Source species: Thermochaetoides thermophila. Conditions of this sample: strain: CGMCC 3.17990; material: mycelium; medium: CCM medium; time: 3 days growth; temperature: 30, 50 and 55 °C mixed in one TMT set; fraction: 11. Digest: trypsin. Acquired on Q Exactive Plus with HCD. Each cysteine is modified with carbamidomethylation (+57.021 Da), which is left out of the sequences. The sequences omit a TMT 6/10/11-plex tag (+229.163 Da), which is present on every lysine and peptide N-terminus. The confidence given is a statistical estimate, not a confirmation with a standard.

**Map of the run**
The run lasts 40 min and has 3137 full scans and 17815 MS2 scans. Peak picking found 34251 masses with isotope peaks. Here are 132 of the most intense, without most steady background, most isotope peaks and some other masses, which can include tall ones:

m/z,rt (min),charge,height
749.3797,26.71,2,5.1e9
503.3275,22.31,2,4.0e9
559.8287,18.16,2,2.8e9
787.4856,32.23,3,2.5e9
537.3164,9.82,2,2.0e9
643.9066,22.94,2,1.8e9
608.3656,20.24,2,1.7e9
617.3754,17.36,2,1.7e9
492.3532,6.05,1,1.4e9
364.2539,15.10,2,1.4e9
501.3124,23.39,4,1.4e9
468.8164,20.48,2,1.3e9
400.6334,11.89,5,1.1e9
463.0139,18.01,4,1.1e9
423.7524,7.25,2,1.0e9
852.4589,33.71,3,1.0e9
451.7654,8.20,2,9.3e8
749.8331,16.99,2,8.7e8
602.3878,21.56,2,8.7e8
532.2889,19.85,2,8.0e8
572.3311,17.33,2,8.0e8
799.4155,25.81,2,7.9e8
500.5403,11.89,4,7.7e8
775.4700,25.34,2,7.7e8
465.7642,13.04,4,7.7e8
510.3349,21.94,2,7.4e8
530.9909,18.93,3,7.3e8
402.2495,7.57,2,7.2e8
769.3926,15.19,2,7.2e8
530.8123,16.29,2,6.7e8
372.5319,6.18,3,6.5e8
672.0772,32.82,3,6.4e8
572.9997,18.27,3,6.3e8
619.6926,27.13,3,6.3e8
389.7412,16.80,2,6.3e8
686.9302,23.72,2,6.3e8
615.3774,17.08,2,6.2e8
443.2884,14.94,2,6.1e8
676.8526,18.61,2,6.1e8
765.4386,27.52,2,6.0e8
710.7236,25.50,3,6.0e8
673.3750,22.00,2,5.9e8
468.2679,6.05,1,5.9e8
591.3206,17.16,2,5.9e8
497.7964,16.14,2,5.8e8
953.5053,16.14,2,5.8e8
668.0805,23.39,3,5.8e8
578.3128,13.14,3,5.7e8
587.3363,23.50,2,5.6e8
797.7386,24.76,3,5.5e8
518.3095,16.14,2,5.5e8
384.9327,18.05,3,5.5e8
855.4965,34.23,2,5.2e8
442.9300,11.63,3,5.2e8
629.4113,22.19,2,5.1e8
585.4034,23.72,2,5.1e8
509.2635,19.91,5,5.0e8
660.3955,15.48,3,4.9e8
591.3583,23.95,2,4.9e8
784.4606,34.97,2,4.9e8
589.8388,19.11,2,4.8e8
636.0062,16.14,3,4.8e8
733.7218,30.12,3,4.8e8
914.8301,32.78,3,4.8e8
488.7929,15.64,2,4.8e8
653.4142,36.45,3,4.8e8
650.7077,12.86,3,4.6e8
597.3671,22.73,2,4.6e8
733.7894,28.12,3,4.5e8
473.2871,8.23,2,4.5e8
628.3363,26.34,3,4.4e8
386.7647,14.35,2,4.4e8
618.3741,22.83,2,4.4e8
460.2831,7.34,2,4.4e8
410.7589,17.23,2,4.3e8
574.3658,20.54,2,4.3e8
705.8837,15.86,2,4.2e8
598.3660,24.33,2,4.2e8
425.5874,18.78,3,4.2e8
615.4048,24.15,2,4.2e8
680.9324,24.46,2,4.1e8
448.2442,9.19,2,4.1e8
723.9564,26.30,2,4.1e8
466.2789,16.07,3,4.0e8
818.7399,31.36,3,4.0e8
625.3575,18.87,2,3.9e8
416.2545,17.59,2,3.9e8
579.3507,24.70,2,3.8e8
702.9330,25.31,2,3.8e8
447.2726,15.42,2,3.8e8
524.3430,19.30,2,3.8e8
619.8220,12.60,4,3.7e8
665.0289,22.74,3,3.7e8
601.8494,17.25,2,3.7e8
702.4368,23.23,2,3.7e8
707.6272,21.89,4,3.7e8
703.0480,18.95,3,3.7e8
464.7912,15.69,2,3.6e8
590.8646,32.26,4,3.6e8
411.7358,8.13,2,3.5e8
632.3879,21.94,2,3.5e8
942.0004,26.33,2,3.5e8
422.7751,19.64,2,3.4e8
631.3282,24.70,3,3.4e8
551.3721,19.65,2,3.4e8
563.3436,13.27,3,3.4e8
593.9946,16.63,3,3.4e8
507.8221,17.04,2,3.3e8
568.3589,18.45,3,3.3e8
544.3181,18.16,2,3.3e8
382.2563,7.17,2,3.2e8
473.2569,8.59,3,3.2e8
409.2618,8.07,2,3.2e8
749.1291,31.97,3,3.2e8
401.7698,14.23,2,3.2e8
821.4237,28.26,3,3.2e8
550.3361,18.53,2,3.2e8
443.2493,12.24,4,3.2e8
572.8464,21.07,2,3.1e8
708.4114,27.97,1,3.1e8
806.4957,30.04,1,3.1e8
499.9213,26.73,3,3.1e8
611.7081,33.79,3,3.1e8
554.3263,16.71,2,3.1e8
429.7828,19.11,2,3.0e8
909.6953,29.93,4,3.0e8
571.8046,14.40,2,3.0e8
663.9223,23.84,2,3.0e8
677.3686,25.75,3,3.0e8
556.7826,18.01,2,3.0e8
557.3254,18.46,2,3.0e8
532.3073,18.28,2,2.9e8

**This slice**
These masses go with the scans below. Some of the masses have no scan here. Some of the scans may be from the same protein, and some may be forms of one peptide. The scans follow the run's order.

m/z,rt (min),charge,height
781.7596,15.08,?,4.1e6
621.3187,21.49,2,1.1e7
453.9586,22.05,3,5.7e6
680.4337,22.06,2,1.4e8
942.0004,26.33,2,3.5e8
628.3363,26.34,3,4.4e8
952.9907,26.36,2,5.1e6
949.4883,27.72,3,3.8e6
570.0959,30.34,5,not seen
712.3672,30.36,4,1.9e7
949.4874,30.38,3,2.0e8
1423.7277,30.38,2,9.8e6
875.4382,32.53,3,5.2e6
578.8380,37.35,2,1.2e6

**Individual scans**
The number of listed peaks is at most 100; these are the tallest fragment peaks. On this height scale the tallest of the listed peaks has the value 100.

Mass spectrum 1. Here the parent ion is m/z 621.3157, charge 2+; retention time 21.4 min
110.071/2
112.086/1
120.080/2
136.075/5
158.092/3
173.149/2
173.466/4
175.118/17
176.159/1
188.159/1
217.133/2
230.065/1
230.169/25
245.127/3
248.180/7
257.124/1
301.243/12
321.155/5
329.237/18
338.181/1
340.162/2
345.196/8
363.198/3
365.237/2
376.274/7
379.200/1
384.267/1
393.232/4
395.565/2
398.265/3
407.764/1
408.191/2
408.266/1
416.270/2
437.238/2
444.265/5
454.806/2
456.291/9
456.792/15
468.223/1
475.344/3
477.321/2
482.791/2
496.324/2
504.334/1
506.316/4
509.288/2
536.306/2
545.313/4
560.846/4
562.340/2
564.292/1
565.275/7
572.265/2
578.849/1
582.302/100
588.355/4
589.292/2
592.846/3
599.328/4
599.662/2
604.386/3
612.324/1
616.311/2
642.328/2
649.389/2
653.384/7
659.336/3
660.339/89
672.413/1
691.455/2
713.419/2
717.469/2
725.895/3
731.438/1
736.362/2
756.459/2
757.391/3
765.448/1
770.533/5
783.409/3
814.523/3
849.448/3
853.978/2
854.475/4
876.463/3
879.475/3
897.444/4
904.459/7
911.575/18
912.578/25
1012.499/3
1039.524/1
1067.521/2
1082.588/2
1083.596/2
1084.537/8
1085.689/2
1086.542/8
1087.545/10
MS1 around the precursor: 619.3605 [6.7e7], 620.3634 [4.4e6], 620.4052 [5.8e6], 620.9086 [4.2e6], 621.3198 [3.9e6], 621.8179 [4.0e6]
Annotation:
175.118 y1 +R
338.181 y2 +Y
582.302 y4 +PF
897.444 y7 +VTD
345.196 b1 +D
444.265 b2 +V
545.313 b3 +T
660.339 b4 +D
757.391 b5 +P
904.459 b6 +F
1067.521 b7 +Y
158.092 y1-17
321.155 y2-17
468.223 y3-17
564.292 y4-18
565.275 y4-17
340.162 y5-18^2+
642.328 b4-18
416.270 a2
876.463 a6
1039.524 a7
217.133 internal PF-28
245.127 internal PF
408.191 internal PFY
112.086 immonium R-17
120.080 immonium F
136.075 immonium Y
230.169 intact tag
Best hit: DVTDPFYR
Est. probability: 0.90
Other contenders: none in contention
Probable second peptide in the scan: YIFPESTR [z=2] - y3 363.198, b2 506.316, y5 589.292, b3 653.384, y6 736.362, y7 849.448, b5 879.475

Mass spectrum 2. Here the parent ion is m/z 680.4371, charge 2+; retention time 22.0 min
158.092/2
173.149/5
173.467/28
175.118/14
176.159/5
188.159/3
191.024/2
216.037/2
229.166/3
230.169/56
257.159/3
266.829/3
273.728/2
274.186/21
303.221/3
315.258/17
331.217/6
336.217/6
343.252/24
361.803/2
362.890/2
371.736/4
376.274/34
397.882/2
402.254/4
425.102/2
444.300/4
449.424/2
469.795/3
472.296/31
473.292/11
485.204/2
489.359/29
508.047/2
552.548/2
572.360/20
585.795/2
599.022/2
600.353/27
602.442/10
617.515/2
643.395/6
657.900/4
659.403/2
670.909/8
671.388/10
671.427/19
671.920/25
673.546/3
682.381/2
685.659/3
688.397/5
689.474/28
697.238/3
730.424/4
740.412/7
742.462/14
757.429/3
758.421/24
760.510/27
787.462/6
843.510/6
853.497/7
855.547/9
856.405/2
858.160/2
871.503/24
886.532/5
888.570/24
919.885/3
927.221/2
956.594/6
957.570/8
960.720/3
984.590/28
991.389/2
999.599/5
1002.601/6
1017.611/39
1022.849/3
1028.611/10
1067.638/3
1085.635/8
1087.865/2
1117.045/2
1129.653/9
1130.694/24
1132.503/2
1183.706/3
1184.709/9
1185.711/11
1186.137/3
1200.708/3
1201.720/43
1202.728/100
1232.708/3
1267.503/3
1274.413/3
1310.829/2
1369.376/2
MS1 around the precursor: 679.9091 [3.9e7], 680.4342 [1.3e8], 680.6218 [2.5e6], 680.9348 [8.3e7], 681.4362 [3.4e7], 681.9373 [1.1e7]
Annotation:
376.274 y1 +K
489.359 y2 +L
602.442 y3 +I
689.474 y4 +S
760.510 y5 +A
888.570 y6 +Q
1017.611 y7 +E
343.252 b1 +L
472.296 b2 +E
600.353 b3 +Q
671.388 b4 +A
758.421 b5 +S
871.503 b6 +I
984.590 b7 +L
999.599 y7-18
740.412 b5-18
853.497 b6-18
315.258 a1
444.300 a2
572.360 a3
643.395 a4
730.424 a5
843.510 a6
671.427 precursor-18^2+
671.920 precursor-17^2+
230.169 intact tag
Best hit: LEQASILK
Est. probability: 0.90
Other contenders: none in contention
Probable second peptide in the scan: TAAVVAITEVR [z=2] - y1 175.118, y2 274.186, b2 402.254, b3 473.292, y6 688.397, b6 742.462, y7 787.462, b7 855.547, y8 886.532, b8 956.594, y9 957.570, y10 1028.611, b9 1085.635, b10 1184.709

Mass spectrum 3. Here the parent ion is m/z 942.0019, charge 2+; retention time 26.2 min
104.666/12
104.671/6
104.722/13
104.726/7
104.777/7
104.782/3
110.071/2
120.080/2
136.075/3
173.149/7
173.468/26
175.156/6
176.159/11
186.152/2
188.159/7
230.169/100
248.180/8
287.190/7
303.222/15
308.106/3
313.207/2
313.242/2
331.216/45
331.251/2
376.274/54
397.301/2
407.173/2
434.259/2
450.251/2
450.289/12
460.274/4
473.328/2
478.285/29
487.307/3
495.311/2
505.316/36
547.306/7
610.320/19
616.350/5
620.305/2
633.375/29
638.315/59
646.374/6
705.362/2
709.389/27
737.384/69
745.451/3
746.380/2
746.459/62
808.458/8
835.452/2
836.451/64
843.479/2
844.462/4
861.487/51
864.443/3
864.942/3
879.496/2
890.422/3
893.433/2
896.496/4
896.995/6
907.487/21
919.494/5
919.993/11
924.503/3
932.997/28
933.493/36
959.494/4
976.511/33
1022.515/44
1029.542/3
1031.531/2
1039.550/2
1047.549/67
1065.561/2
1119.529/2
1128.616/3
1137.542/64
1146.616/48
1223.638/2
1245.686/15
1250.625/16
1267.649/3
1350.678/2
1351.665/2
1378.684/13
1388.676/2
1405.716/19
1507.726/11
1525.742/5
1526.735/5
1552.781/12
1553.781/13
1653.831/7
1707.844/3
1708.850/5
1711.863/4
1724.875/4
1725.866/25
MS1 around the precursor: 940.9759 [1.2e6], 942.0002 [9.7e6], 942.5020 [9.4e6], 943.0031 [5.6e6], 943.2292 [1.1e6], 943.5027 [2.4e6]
Annotation:
376.274 y1 +K
505.316 y2 +E
633.375 y3 +Q
746.459 y4 +L
861.487 y5 +D
976.511 y6 +D
1047.549 y7 +A
1146.616 y8 +V
1245.686 y9 +V
1405.716 y10 +C
1552.781 y11 +F
331.216 b1 +T
478.285 b2 +F
638.315 b3 +C
737.384 b4 +V
836.451 b5 +V
907.487 b6 +A
1022.515 b7 +D
1137.542 b8 +D
1250.625 b9 +L
1378.684 b10 +Q
1507.726 b11 +E
487.307 y2-18
616.350 y3-17
843.479 y5-18
844.462 y5-17
959.494 y6-17
1029.542 y7-18
1128.616 y8-18
1388.676 y10-17
460.274 b2-18
620.305 b3-18
1119.529 b8-18
303.222 a1
450.289 a2
610.320 a3
709.389 a4
808.458 a5
879.496 a6
932.997 precursor-18^2+
933.493 precursor-17^2+
308.106 internal FC
407.173 internal FCV
120.080 immonium F
230.169 intact tag
1553.781 y11 13C
Best hit: TFCVVADDLQEK
Est. probability: 0.99
Other contenders: none in contention

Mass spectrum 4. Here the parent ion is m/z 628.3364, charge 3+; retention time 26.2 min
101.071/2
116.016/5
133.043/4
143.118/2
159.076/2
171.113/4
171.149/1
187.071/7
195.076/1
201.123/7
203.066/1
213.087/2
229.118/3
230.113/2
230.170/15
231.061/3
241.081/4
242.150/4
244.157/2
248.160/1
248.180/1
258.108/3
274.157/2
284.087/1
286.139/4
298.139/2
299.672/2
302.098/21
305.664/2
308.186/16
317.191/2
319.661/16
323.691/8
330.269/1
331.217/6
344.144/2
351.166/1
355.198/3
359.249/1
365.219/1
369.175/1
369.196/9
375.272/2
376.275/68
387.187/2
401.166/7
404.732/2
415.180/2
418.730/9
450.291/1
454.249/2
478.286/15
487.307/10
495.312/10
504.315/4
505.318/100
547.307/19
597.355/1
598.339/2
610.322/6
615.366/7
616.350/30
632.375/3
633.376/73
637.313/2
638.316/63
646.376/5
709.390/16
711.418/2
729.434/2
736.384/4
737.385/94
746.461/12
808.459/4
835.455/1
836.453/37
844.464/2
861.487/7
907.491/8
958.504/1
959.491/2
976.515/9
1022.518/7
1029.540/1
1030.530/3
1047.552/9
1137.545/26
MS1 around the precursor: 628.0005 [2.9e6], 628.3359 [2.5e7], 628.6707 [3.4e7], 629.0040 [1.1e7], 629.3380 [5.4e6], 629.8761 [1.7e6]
The same neutral mass as scan 3, at another charge and at about the same time. The peaks in common include that scan's b8, y1, y2, y3, y4, y5, y6 and y7.
Annotation:
376.275 y1 +K
505.318 y2 +E
633.376 y3 +Q
317.191 y3^2+
746.461 y4 +L
861.487 y5 +D
976.515 y6 +D
1047.552 y7 +A
331.217 b1 +T
478.286 b2 +F
638.316 b3 +C
737.385 b4 +V
836.453 b5 +V
907.491 b6 +A
1022.518 b7 +D
1137.545 b8 +D
359.249 y1-17
487.307 y2-18
244.157 y2-18^2+
615.366 y3-18
616.350 y3-17
308.186 y3-18^2+
729.434 y4-17
365.219 y4-17^2+
844.464 y5-17
958.504 y6-18
959.491 y6-17
1029.540 y7-18
1030.530 y7-17
450.291 a2
610.322 a3
709.390 a4
808.459 a5
143.118 internal VA-28
159.076 internal AD-28
171.113 internal VA
187.071 internal AD
201.123 internal DL-28
203.066 internal DD-28
229.118 internal DL
230.113 internal QE-28
231.061 internal DD
242.150 internal LQ
258.108 internal QE
286.139 internal VAD
302.098 internal ADD
344.144 internal DDL
401.166 internal VADD
415.180 internal ADDL
101.071 immonium Q
133.043 immonium C(cam)
230.170 intact tag
Best hit: TFCVVADDLQEK
Est. probability: 0.99
Other contenders: none in contention

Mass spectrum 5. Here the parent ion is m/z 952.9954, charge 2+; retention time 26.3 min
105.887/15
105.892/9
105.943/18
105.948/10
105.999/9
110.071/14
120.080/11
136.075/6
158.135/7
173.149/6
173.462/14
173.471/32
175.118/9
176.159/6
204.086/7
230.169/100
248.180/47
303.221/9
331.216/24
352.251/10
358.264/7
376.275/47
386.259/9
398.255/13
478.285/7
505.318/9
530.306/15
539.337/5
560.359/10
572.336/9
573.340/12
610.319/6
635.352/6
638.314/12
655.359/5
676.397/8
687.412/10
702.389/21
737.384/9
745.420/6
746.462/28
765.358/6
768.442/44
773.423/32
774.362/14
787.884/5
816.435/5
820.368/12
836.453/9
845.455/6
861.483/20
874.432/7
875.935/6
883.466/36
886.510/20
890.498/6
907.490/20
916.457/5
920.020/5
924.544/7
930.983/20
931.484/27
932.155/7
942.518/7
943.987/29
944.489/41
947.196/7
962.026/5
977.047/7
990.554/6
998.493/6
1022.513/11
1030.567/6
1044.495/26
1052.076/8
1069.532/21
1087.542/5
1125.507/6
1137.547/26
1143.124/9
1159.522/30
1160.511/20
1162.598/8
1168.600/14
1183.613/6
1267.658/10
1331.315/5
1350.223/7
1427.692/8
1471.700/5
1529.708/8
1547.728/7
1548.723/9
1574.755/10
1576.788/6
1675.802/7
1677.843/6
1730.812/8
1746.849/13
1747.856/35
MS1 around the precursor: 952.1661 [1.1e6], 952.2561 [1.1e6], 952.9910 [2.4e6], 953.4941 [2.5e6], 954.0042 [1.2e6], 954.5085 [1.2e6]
Against scan 3, this peptide measures about 21.99 Da heavier. Recurring here: that scan's b2, b3, b4, b5, b6, b7, b8 and y1. Moved by the same mass: scan 3's b11 to 1529.708, y3 to 655.359, y4 to 768.442, y5 to 883.466, y6 to 998.493.
Annotation:
376.275 y1 +K
655.359 y3 +QE(na)
768.442 y4 +L
883.466 y5 +D
998.493 y6 +D
1069.532 y7 +A
1168.600 y8 +V
1267.658 y9 +V
1427.692 y10 +C
1574.755 y11 +F
787.884 y11^2+
331.216 b1 +T
478.285 b2 +F
638.314 b3 +C
737.384 b4 +V
836.453 b5 +V
907.490 b6 +A
1022.513 b7 +D
1137.547 b8 +D
1529.708 b11 +LQE(na)
358.264 y1-18
303.221 a1
610.319 a3
943.987 precursor-18^2+
120.080 immonium F
230.169 intact tag
944.489 precursor-18^2+ 13C
Best hit: TFCVVADDLQEK with a sodium ion in place of a proton (+21.982 Da) (unlocalised)
Est. probability: 0.90
Other contenders: none in contention

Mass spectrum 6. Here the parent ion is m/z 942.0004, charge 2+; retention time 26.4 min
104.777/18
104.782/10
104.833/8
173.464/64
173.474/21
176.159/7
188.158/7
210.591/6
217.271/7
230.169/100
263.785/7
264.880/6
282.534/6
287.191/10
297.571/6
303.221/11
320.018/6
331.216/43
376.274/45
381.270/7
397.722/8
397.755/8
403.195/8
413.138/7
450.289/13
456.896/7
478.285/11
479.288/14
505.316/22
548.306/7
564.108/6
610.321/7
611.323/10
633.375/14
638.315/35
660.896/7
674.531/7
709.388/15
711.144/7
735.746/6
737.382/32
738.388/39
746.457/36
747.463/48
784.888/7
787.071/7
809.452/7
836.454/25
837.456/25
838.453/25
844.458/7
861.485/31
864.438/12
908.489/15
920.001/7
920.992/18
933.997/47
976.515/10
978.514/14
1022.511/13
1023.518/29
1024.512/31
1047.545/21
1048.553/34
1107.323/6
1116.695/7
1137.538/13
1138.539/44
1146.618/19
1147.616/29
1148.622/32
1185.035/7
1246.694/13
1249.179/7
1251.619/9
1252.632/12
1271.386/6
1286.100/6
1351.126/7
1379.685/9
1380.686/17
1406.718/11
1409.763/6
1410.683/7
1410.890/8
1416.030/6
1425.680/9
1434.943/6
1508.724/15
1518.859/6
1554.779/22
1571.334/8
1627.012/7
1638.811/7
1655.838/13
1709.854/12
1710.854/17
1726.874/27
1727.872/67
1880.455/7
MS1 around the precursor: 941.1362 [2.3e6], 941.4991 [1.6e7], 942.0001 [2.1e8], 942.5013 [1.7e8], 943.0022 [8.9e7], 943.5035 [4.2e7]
Same neutral mass as scan 4, at another charge and at about the same time. The peaks in common include scan 4's b8, y1, y2, y3, y4, y5, y6 and y7.
Annotation:
376.274 y1 +K
505.316 y2 +E
633.375 y3 +Q
746.457 y4 +L
861.485 y5 +D
976.515 y6 +D
1047.545 y7 +A
1146.618 y8 +V
331.216 b1 +T
478.285 b2 +F
638.315 b3 +C
737.382 b4 +V
836.454 b5 +V
1022.511 b7 +AD
1137.538 b8 +D
844.458 y5-17
303.221 a1
450.289 a2
610.321 a3
709.388 a4
230.169 intact tag
837.456 b5 13C
838.453 b5 13C2
Best hit: TFCVVADDLQEK
Est. probability: 0.99
Other contenders: none in contention

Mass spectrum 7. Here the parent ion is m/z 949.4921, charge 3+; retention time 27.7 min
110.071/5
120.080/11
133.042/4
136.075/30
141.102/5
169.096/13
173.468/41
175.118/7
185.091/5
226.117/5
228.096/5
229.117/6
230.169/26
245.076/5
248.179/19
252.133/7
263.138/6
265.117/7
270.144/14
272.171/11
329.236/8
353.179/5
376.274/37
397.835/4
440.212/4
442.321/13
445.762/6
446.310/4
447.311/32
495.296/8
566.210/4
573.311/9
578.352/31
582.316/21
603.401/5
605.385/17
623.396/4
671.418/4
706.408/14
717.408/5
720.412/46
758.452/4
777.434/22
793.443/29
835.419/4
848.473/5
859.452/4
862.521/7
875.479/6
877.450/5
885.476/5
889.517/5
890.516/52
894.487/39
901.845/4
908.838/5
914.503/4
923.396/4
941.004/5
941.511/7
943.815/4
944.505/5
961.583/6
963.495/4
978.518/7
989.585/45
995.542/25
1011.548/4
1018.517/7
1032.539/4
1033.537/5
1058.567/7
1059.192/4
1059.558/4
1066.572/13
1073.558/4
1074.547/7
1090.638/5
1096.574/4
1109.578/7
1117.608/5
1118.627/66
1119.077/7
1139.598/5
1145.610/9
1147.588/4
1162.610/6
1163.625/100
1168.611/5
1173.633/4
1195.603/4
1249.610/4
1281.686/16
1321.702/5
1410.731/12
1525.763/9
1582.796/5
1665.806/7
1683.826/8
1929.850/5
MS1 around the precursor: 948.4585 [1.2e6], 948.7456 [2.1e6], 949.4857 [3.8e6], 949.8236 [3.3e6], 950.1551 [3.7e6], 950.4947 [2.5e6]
Annotation:
376.274 y1 +K
447.311 y2 +A
578.352 y3 +M
706.408 y4 +Q
793.443 y5 +S
894.487 y6 +T
995.542 y7 +T
1066.572 y8 +A
1163.625 y9 +P
582.316 y9^2+
1321.702 y11 +GT
329.236 b1 +V
442.321 b2 +L
605.385 b3 +Y
720.412 b4 +D
777.434 b5 +G
890.516 b6 +L
989.585 b7 +V
1118.627 b8 +E
1281.686 b9 +Y
1410.731 b10 +E
1525.763 b11 +D
1683.826 b13 +GT
978.518 y7-17
1145.610 y9-18
573.311 y9-18^2+
1665.806 b13-18
862.521 a6
961.583 a7
1090.638 a8
943.815 precursor-17^3+
141.102 internal PA-28
169.096 internal PA
229.117 internal VE
245.076 internal ED
252.133 internal TPA-18
270.144 internal TPA
136.075 immonium Y
230.169 intact tag
Best hit: VLYDGLVEYEDGTPATTSQMAK
Est. probability: 0.90
Other contenders: none in contention

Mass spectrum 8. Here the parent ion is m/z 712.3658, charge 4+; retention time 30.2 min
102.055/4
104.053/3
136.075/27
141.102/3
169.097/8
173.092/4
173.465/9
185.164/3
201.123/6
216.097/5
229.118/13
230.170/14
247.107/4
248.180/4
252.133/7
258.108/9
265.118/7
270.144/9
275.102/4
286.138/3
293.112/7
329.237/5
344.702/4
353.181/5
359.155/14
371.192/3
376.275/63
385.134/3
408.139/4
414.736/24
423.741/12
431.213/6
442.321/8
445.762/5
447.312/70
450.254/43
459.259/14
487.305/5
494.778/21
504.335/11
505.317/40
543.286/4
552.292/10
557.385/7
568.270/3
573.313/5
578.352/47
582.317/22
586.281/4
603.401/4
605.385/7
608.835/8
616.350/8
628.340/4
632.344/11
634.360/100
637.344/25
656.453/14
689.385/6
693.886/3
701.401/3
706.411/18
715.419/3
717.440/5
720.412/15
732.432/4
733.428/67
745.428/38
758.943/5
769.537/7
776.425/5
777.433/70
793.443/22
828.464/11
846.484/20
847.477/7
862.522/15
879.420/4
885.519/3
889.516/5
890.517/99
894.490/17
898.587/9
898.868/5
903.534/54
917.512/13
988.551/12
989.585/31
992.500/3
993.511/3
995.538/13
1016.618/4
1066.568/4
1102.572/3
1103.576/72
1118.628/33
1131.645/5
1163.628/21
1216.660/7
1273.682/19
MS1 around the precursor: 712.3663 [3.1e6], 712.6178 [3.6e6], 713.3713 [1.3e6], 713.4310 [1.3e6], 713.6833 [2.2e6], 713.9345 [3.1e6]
Same neutral mass as scan 7, at another charge, but 3 min later. The peaks in common include that scan's y3, y4, y5, y6, y7, y8, y9 and y9^2+.
Annotation:
376.275 y1 +K
447.312 y2 +A
578.352 y3 +M
706.411 y4 +Q
793.443 y5 +S
894.490 y6 +T
995.538 y7 +T
1066.568 y8 +A
1163.628 y9 +P
582.317 y9^2+
329.237 b1 +V
442.321 b2 +L
605.385 b3 +Y
720.412 b4 +D
777.433 b5 +G
890.517 b6 +L
989.585 b7 +V
1118.628 b8 +E
689.385 y4-17
573.313 y9-18^2+
862.522 a6
252.133 internal TPA-18
270.144 internal TPA
286.138 internal DGL
371.192 internal TPAT
408.139 internal YED
586.281 internal PATTSQ
102.055 immonium E
104.053 immonium M
136.075 immonium Y
230.170 intact tag
Best hit: VLYDGLVEYEDGTPATTSQMAK
Est. probability: 0.99
Other contenders: none in contention

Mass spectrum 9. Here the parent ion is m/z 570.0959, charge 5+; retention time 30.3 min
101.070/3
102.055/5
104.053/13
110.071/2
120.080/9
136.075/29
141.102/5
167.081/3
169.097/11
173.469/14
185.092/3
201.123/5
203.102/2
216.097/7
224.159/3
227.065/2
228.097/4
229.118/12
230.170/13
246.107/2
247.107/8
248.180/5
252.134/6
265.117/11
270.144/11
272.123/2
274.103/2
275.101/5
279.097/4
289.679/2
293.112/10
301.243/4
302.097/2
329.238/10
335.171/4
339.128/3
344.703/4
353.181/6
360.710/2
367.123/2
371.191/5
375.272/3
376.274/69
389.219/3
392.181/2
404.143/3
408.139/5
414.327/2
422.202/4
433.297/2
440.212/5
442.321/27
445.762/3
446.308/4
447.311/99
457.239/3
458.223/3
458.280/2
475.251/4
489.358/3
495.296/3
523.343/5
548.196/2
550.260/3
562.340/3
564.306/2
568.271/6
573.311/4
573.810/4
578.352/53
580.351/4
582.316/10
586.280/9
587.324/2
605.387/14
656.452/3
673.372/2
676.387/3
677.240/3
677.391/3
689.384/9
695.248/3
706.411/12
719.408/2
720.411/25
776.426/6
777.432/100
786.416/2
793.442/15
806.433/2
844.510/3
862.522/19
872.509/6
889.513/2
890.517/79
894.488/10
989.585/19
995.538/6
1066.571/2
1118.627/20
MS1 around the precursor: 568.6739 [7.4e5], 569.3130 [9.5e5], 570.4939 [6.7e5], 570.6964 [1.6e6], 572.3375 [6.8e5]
The same neutral mass as scan 8, at another charge and at about the same time. The peaks in common include that scan's y2, y3, y4, y5, y6, y7, y8 and y9^2+.
Annotation:
376.274 y1 +K
447.311 y2 +A
224.159 y2^2+
578.352 y3 +M
289.679 y3^2+
706.411 y4 +Q
793.442 y5 +S
894.488 y6 +T
995.538 y7 +T
1066.571 y8 +A
582.316 y9^2+ +P
329.238 b1 +V
442.321 b2 +L
605.387 b3 +Y
720.411 b4 +D
777.432 b5 +G
890.517 b6 +L
989.585 b7 +V
1118.627 b8 +E
689.384 y4-17
573.311 y9-18^2+
872.509 b6-18
301.243 a1
414.327 a2
862.522 a6
141.102 internal PA-28
169.097 internal PA
185.092 internal TT-18
201.123 internal VE-28
203.102 internal TT
216.097 internal SQ
229.118 internal VE
252.134 internal TPA-18
265.117 internal EY-28
270.144 internal TPA
274.103 internal DGT
275.101 internal EY-18
279.097 internal YD
293.112 internal EY
302.097 internal EDG
371.191 internal TPAT
392.181 internal LYD
408.139 internal YED
458.223 internal PATTS
586.280 internal PATTSQ
101.070 immonium Q
102.055 immonium E
104.053 immonium M
136.075 immonium Y
230.170 intact tag
573.810 y9-18^2+ 13C
Best hit: VLYDGLVEYEDGTPATTSQMAK
Est. probability: 0.99
Other contenders: none in contention

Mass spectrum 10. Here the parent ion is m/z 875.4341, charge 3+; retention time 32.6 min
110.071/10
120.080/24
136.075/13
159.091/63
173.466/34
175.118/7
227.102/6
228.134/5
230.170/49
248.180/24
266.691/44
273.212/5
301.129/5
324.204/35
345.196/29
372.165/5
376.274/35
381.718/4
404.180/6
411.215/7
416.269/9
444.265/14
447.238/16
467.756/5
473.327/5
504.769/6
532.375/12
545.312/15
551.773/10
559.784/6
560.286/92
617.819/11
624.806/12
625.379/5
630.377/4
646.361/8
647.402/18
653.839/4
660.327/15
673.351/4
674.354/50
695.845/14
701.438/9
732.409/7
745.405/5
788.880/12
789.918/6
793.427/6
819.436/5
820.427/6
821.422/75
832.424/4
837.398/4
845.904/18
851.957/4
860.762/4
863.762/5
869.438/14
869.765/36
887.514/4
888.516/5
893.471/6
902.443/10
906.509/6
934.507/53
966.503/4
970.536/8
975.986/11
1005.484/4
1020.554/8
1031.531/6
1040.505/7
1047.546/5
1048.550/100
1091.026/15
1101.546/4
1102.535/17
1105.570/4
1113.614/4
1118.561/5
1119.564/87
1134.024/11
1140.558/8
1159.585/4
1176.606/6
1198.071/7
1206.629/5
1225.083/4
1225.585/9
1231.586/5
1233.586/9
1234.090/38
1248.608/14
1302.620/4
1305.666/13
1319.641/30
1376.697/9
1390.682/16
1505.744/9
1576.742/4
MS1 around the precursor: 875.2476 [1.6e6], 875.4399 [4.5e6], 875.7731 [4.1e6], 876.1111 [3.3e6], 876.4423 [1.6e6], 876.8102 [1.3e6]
Annotation:
376.274 y1 +K
532.375 y2 +R
266.691 y2^2+
647.402 y3 +D
324.204 y3^2+
381.718 y4^2+ +D
893.471 y5 +M
447.238 y5^2+
1119.564 y7 +PE
560.286 y7^2+
1248.608 y8 +E
624.806 y8^2+
1319.641 y9 +A
660.327 y9^2+
1390.682 y10 +A
695.845 y10^2+
788.880 y11^2+ +W
845.904 y12^2+ +N
902.443 y13^2+ +L
975.986 y14^2+ +F
1040.505 y15^2+ +E
1091.026 y16^2+ +T
1140.558 y17^2+ +V
345.196 b1 +D
444.265 b2 +V
545.312 b3 +T
674.354 b4 +E
821.422 b5 +F
934.507 b6 +L
1048.550 b7 +N
1305.666 b9 +WA
1376.697 b10 +A
1505.744 b11 +E
630.377 y3-17
745.405 y4-17
1005.484 y6-17
1101.546 y7-18
1102.535 y7-17
551.773 y7-17^2+
1231.586 y8-17
1302.620 y9-17
837.398 y12-17^2+
1031.531 b7-17
416.269 a2
646.361 a4
793.427 a5
906.509 a6
1020.554 a7
869.438 precursor-18^3+
869.765 precursor-17^3+
227.102 internal EP
228.134 internal LN
301.129 internal NW
372.165 internal NWA
120.080 immonium F
159.091 immonium W
230.170 intact tag
Best hit: DVTEFLNWAAEPEMDDRK
Est. probability: 0.99
Other contenders: none in contention

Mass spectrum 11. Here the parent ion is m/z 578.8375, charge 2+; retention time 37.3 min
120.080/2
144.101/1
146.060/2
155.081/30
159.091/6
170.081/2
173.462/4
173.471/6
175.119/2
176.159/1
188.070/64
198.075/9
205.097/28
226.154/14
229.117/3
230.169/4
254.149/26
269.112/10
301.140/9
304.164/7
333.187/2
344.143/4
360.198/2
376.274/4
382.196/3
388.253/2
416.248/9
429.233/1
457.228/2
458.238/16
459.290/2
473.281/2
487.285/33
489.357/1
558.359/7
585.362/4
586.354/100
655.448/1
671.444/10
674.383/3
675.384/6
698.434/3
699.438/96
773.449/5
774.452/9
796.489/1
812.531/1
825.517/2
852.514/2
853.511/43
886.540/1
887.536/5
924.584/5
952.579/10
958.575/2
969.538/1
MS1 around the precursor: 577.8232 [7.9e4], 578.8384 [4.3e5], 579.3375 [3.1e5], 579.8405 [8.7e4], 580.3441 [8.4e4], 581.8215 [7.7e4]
Annotation:
205.097 y1 +W
304.164 y2 +V
458.238 y4 +PG
416.248 b1 +W
487.285 b2 +A
586.354 b3 +V
699.438 b4 +I
796.489 b5 +P
853.511 b6 +G
952.579 b7 +V
388.253 a1
459.290 a2
558.359 a3
671.444 a4
825.517 a6
924.584 a7
155.081 internal PG
254.149 internal PGV
159.091 immonium W
230.169 intact tag
Best hit: WAVIPGVW
Est. probability: 0.99
Other contenders: none in contention

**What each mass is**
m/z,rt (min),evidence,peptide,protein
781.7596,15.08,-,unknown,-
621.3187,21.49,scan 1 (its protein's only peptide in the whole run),DVTDPFYR,Eukaryotic translation initiation factor 5-like protein (G0S5E7) (rests on one peptide)
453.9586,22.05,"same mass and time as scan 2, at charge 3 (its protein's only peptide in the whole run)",LEQASILK,CTHT_0061010 (rests on one peptide)
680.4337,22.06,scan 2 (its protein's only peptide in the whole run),LEQASILK,CTHT_0061010 (rests on one peptide)
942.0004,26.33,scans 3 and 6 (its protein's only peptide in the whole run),TFCVVADDLQEK,Methyltransferase-like protein (G0S816) (rests on one peptide)
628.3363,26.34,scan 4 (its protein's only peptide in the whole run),TFCVVADDLQEK,Methyltransferase-like protein (G0S816) (rests on one peptide)
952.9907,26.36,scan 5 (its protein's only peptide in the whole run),TFCVVADDLQEK with a sodium ion in place of a proton (+21.982 Da) (unlocalised),Methyltransferase-like protein (G0S816) (rests on one peptide)
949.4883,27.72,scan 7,VLYDGLVEYEDGTPATTSQMAK,quinol--cytochrome-c reductase (G0SES2)
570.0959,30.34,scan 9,VLYDGLVEYEDGTPATTSQMAK,quinol--cytochrome-c reductase (G0SES2)
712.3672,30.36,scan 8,VLYDGLVEYEDGTPATTSQMAK,quinol--cytochrome-c reductase (G0SES2)
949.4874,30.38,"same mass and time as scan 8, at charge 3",VLYDGLVEYEDGTPATTSQMAK,quinol--cytochrome-c reductase (G0SES2)
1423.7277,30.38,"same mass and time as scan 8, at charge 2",VLYDGLVEYEDGTPATTSQMAK,quinol--cytochrome-c reductase (G0SES2)
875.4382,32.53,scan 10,DVTEFLNWAAEPEMDDRK,quinol--cytochrome-c reductase (G0SES2)
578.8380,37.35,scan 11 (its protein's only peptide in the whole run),WAVIPGVW,3-oxo-5-alpha-steroid 4-dehydrogenase-like protein (G0RZ39) (rests on one peptide)

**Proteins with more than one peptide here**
- Scans 7, 8, 9 and 10: 2 peptides of quinol--cytochrome-c reductase (CTHT_0059510, G0SES2, Chaetomium thermophilum). These scans cover residues 238-277 of its 324 residues.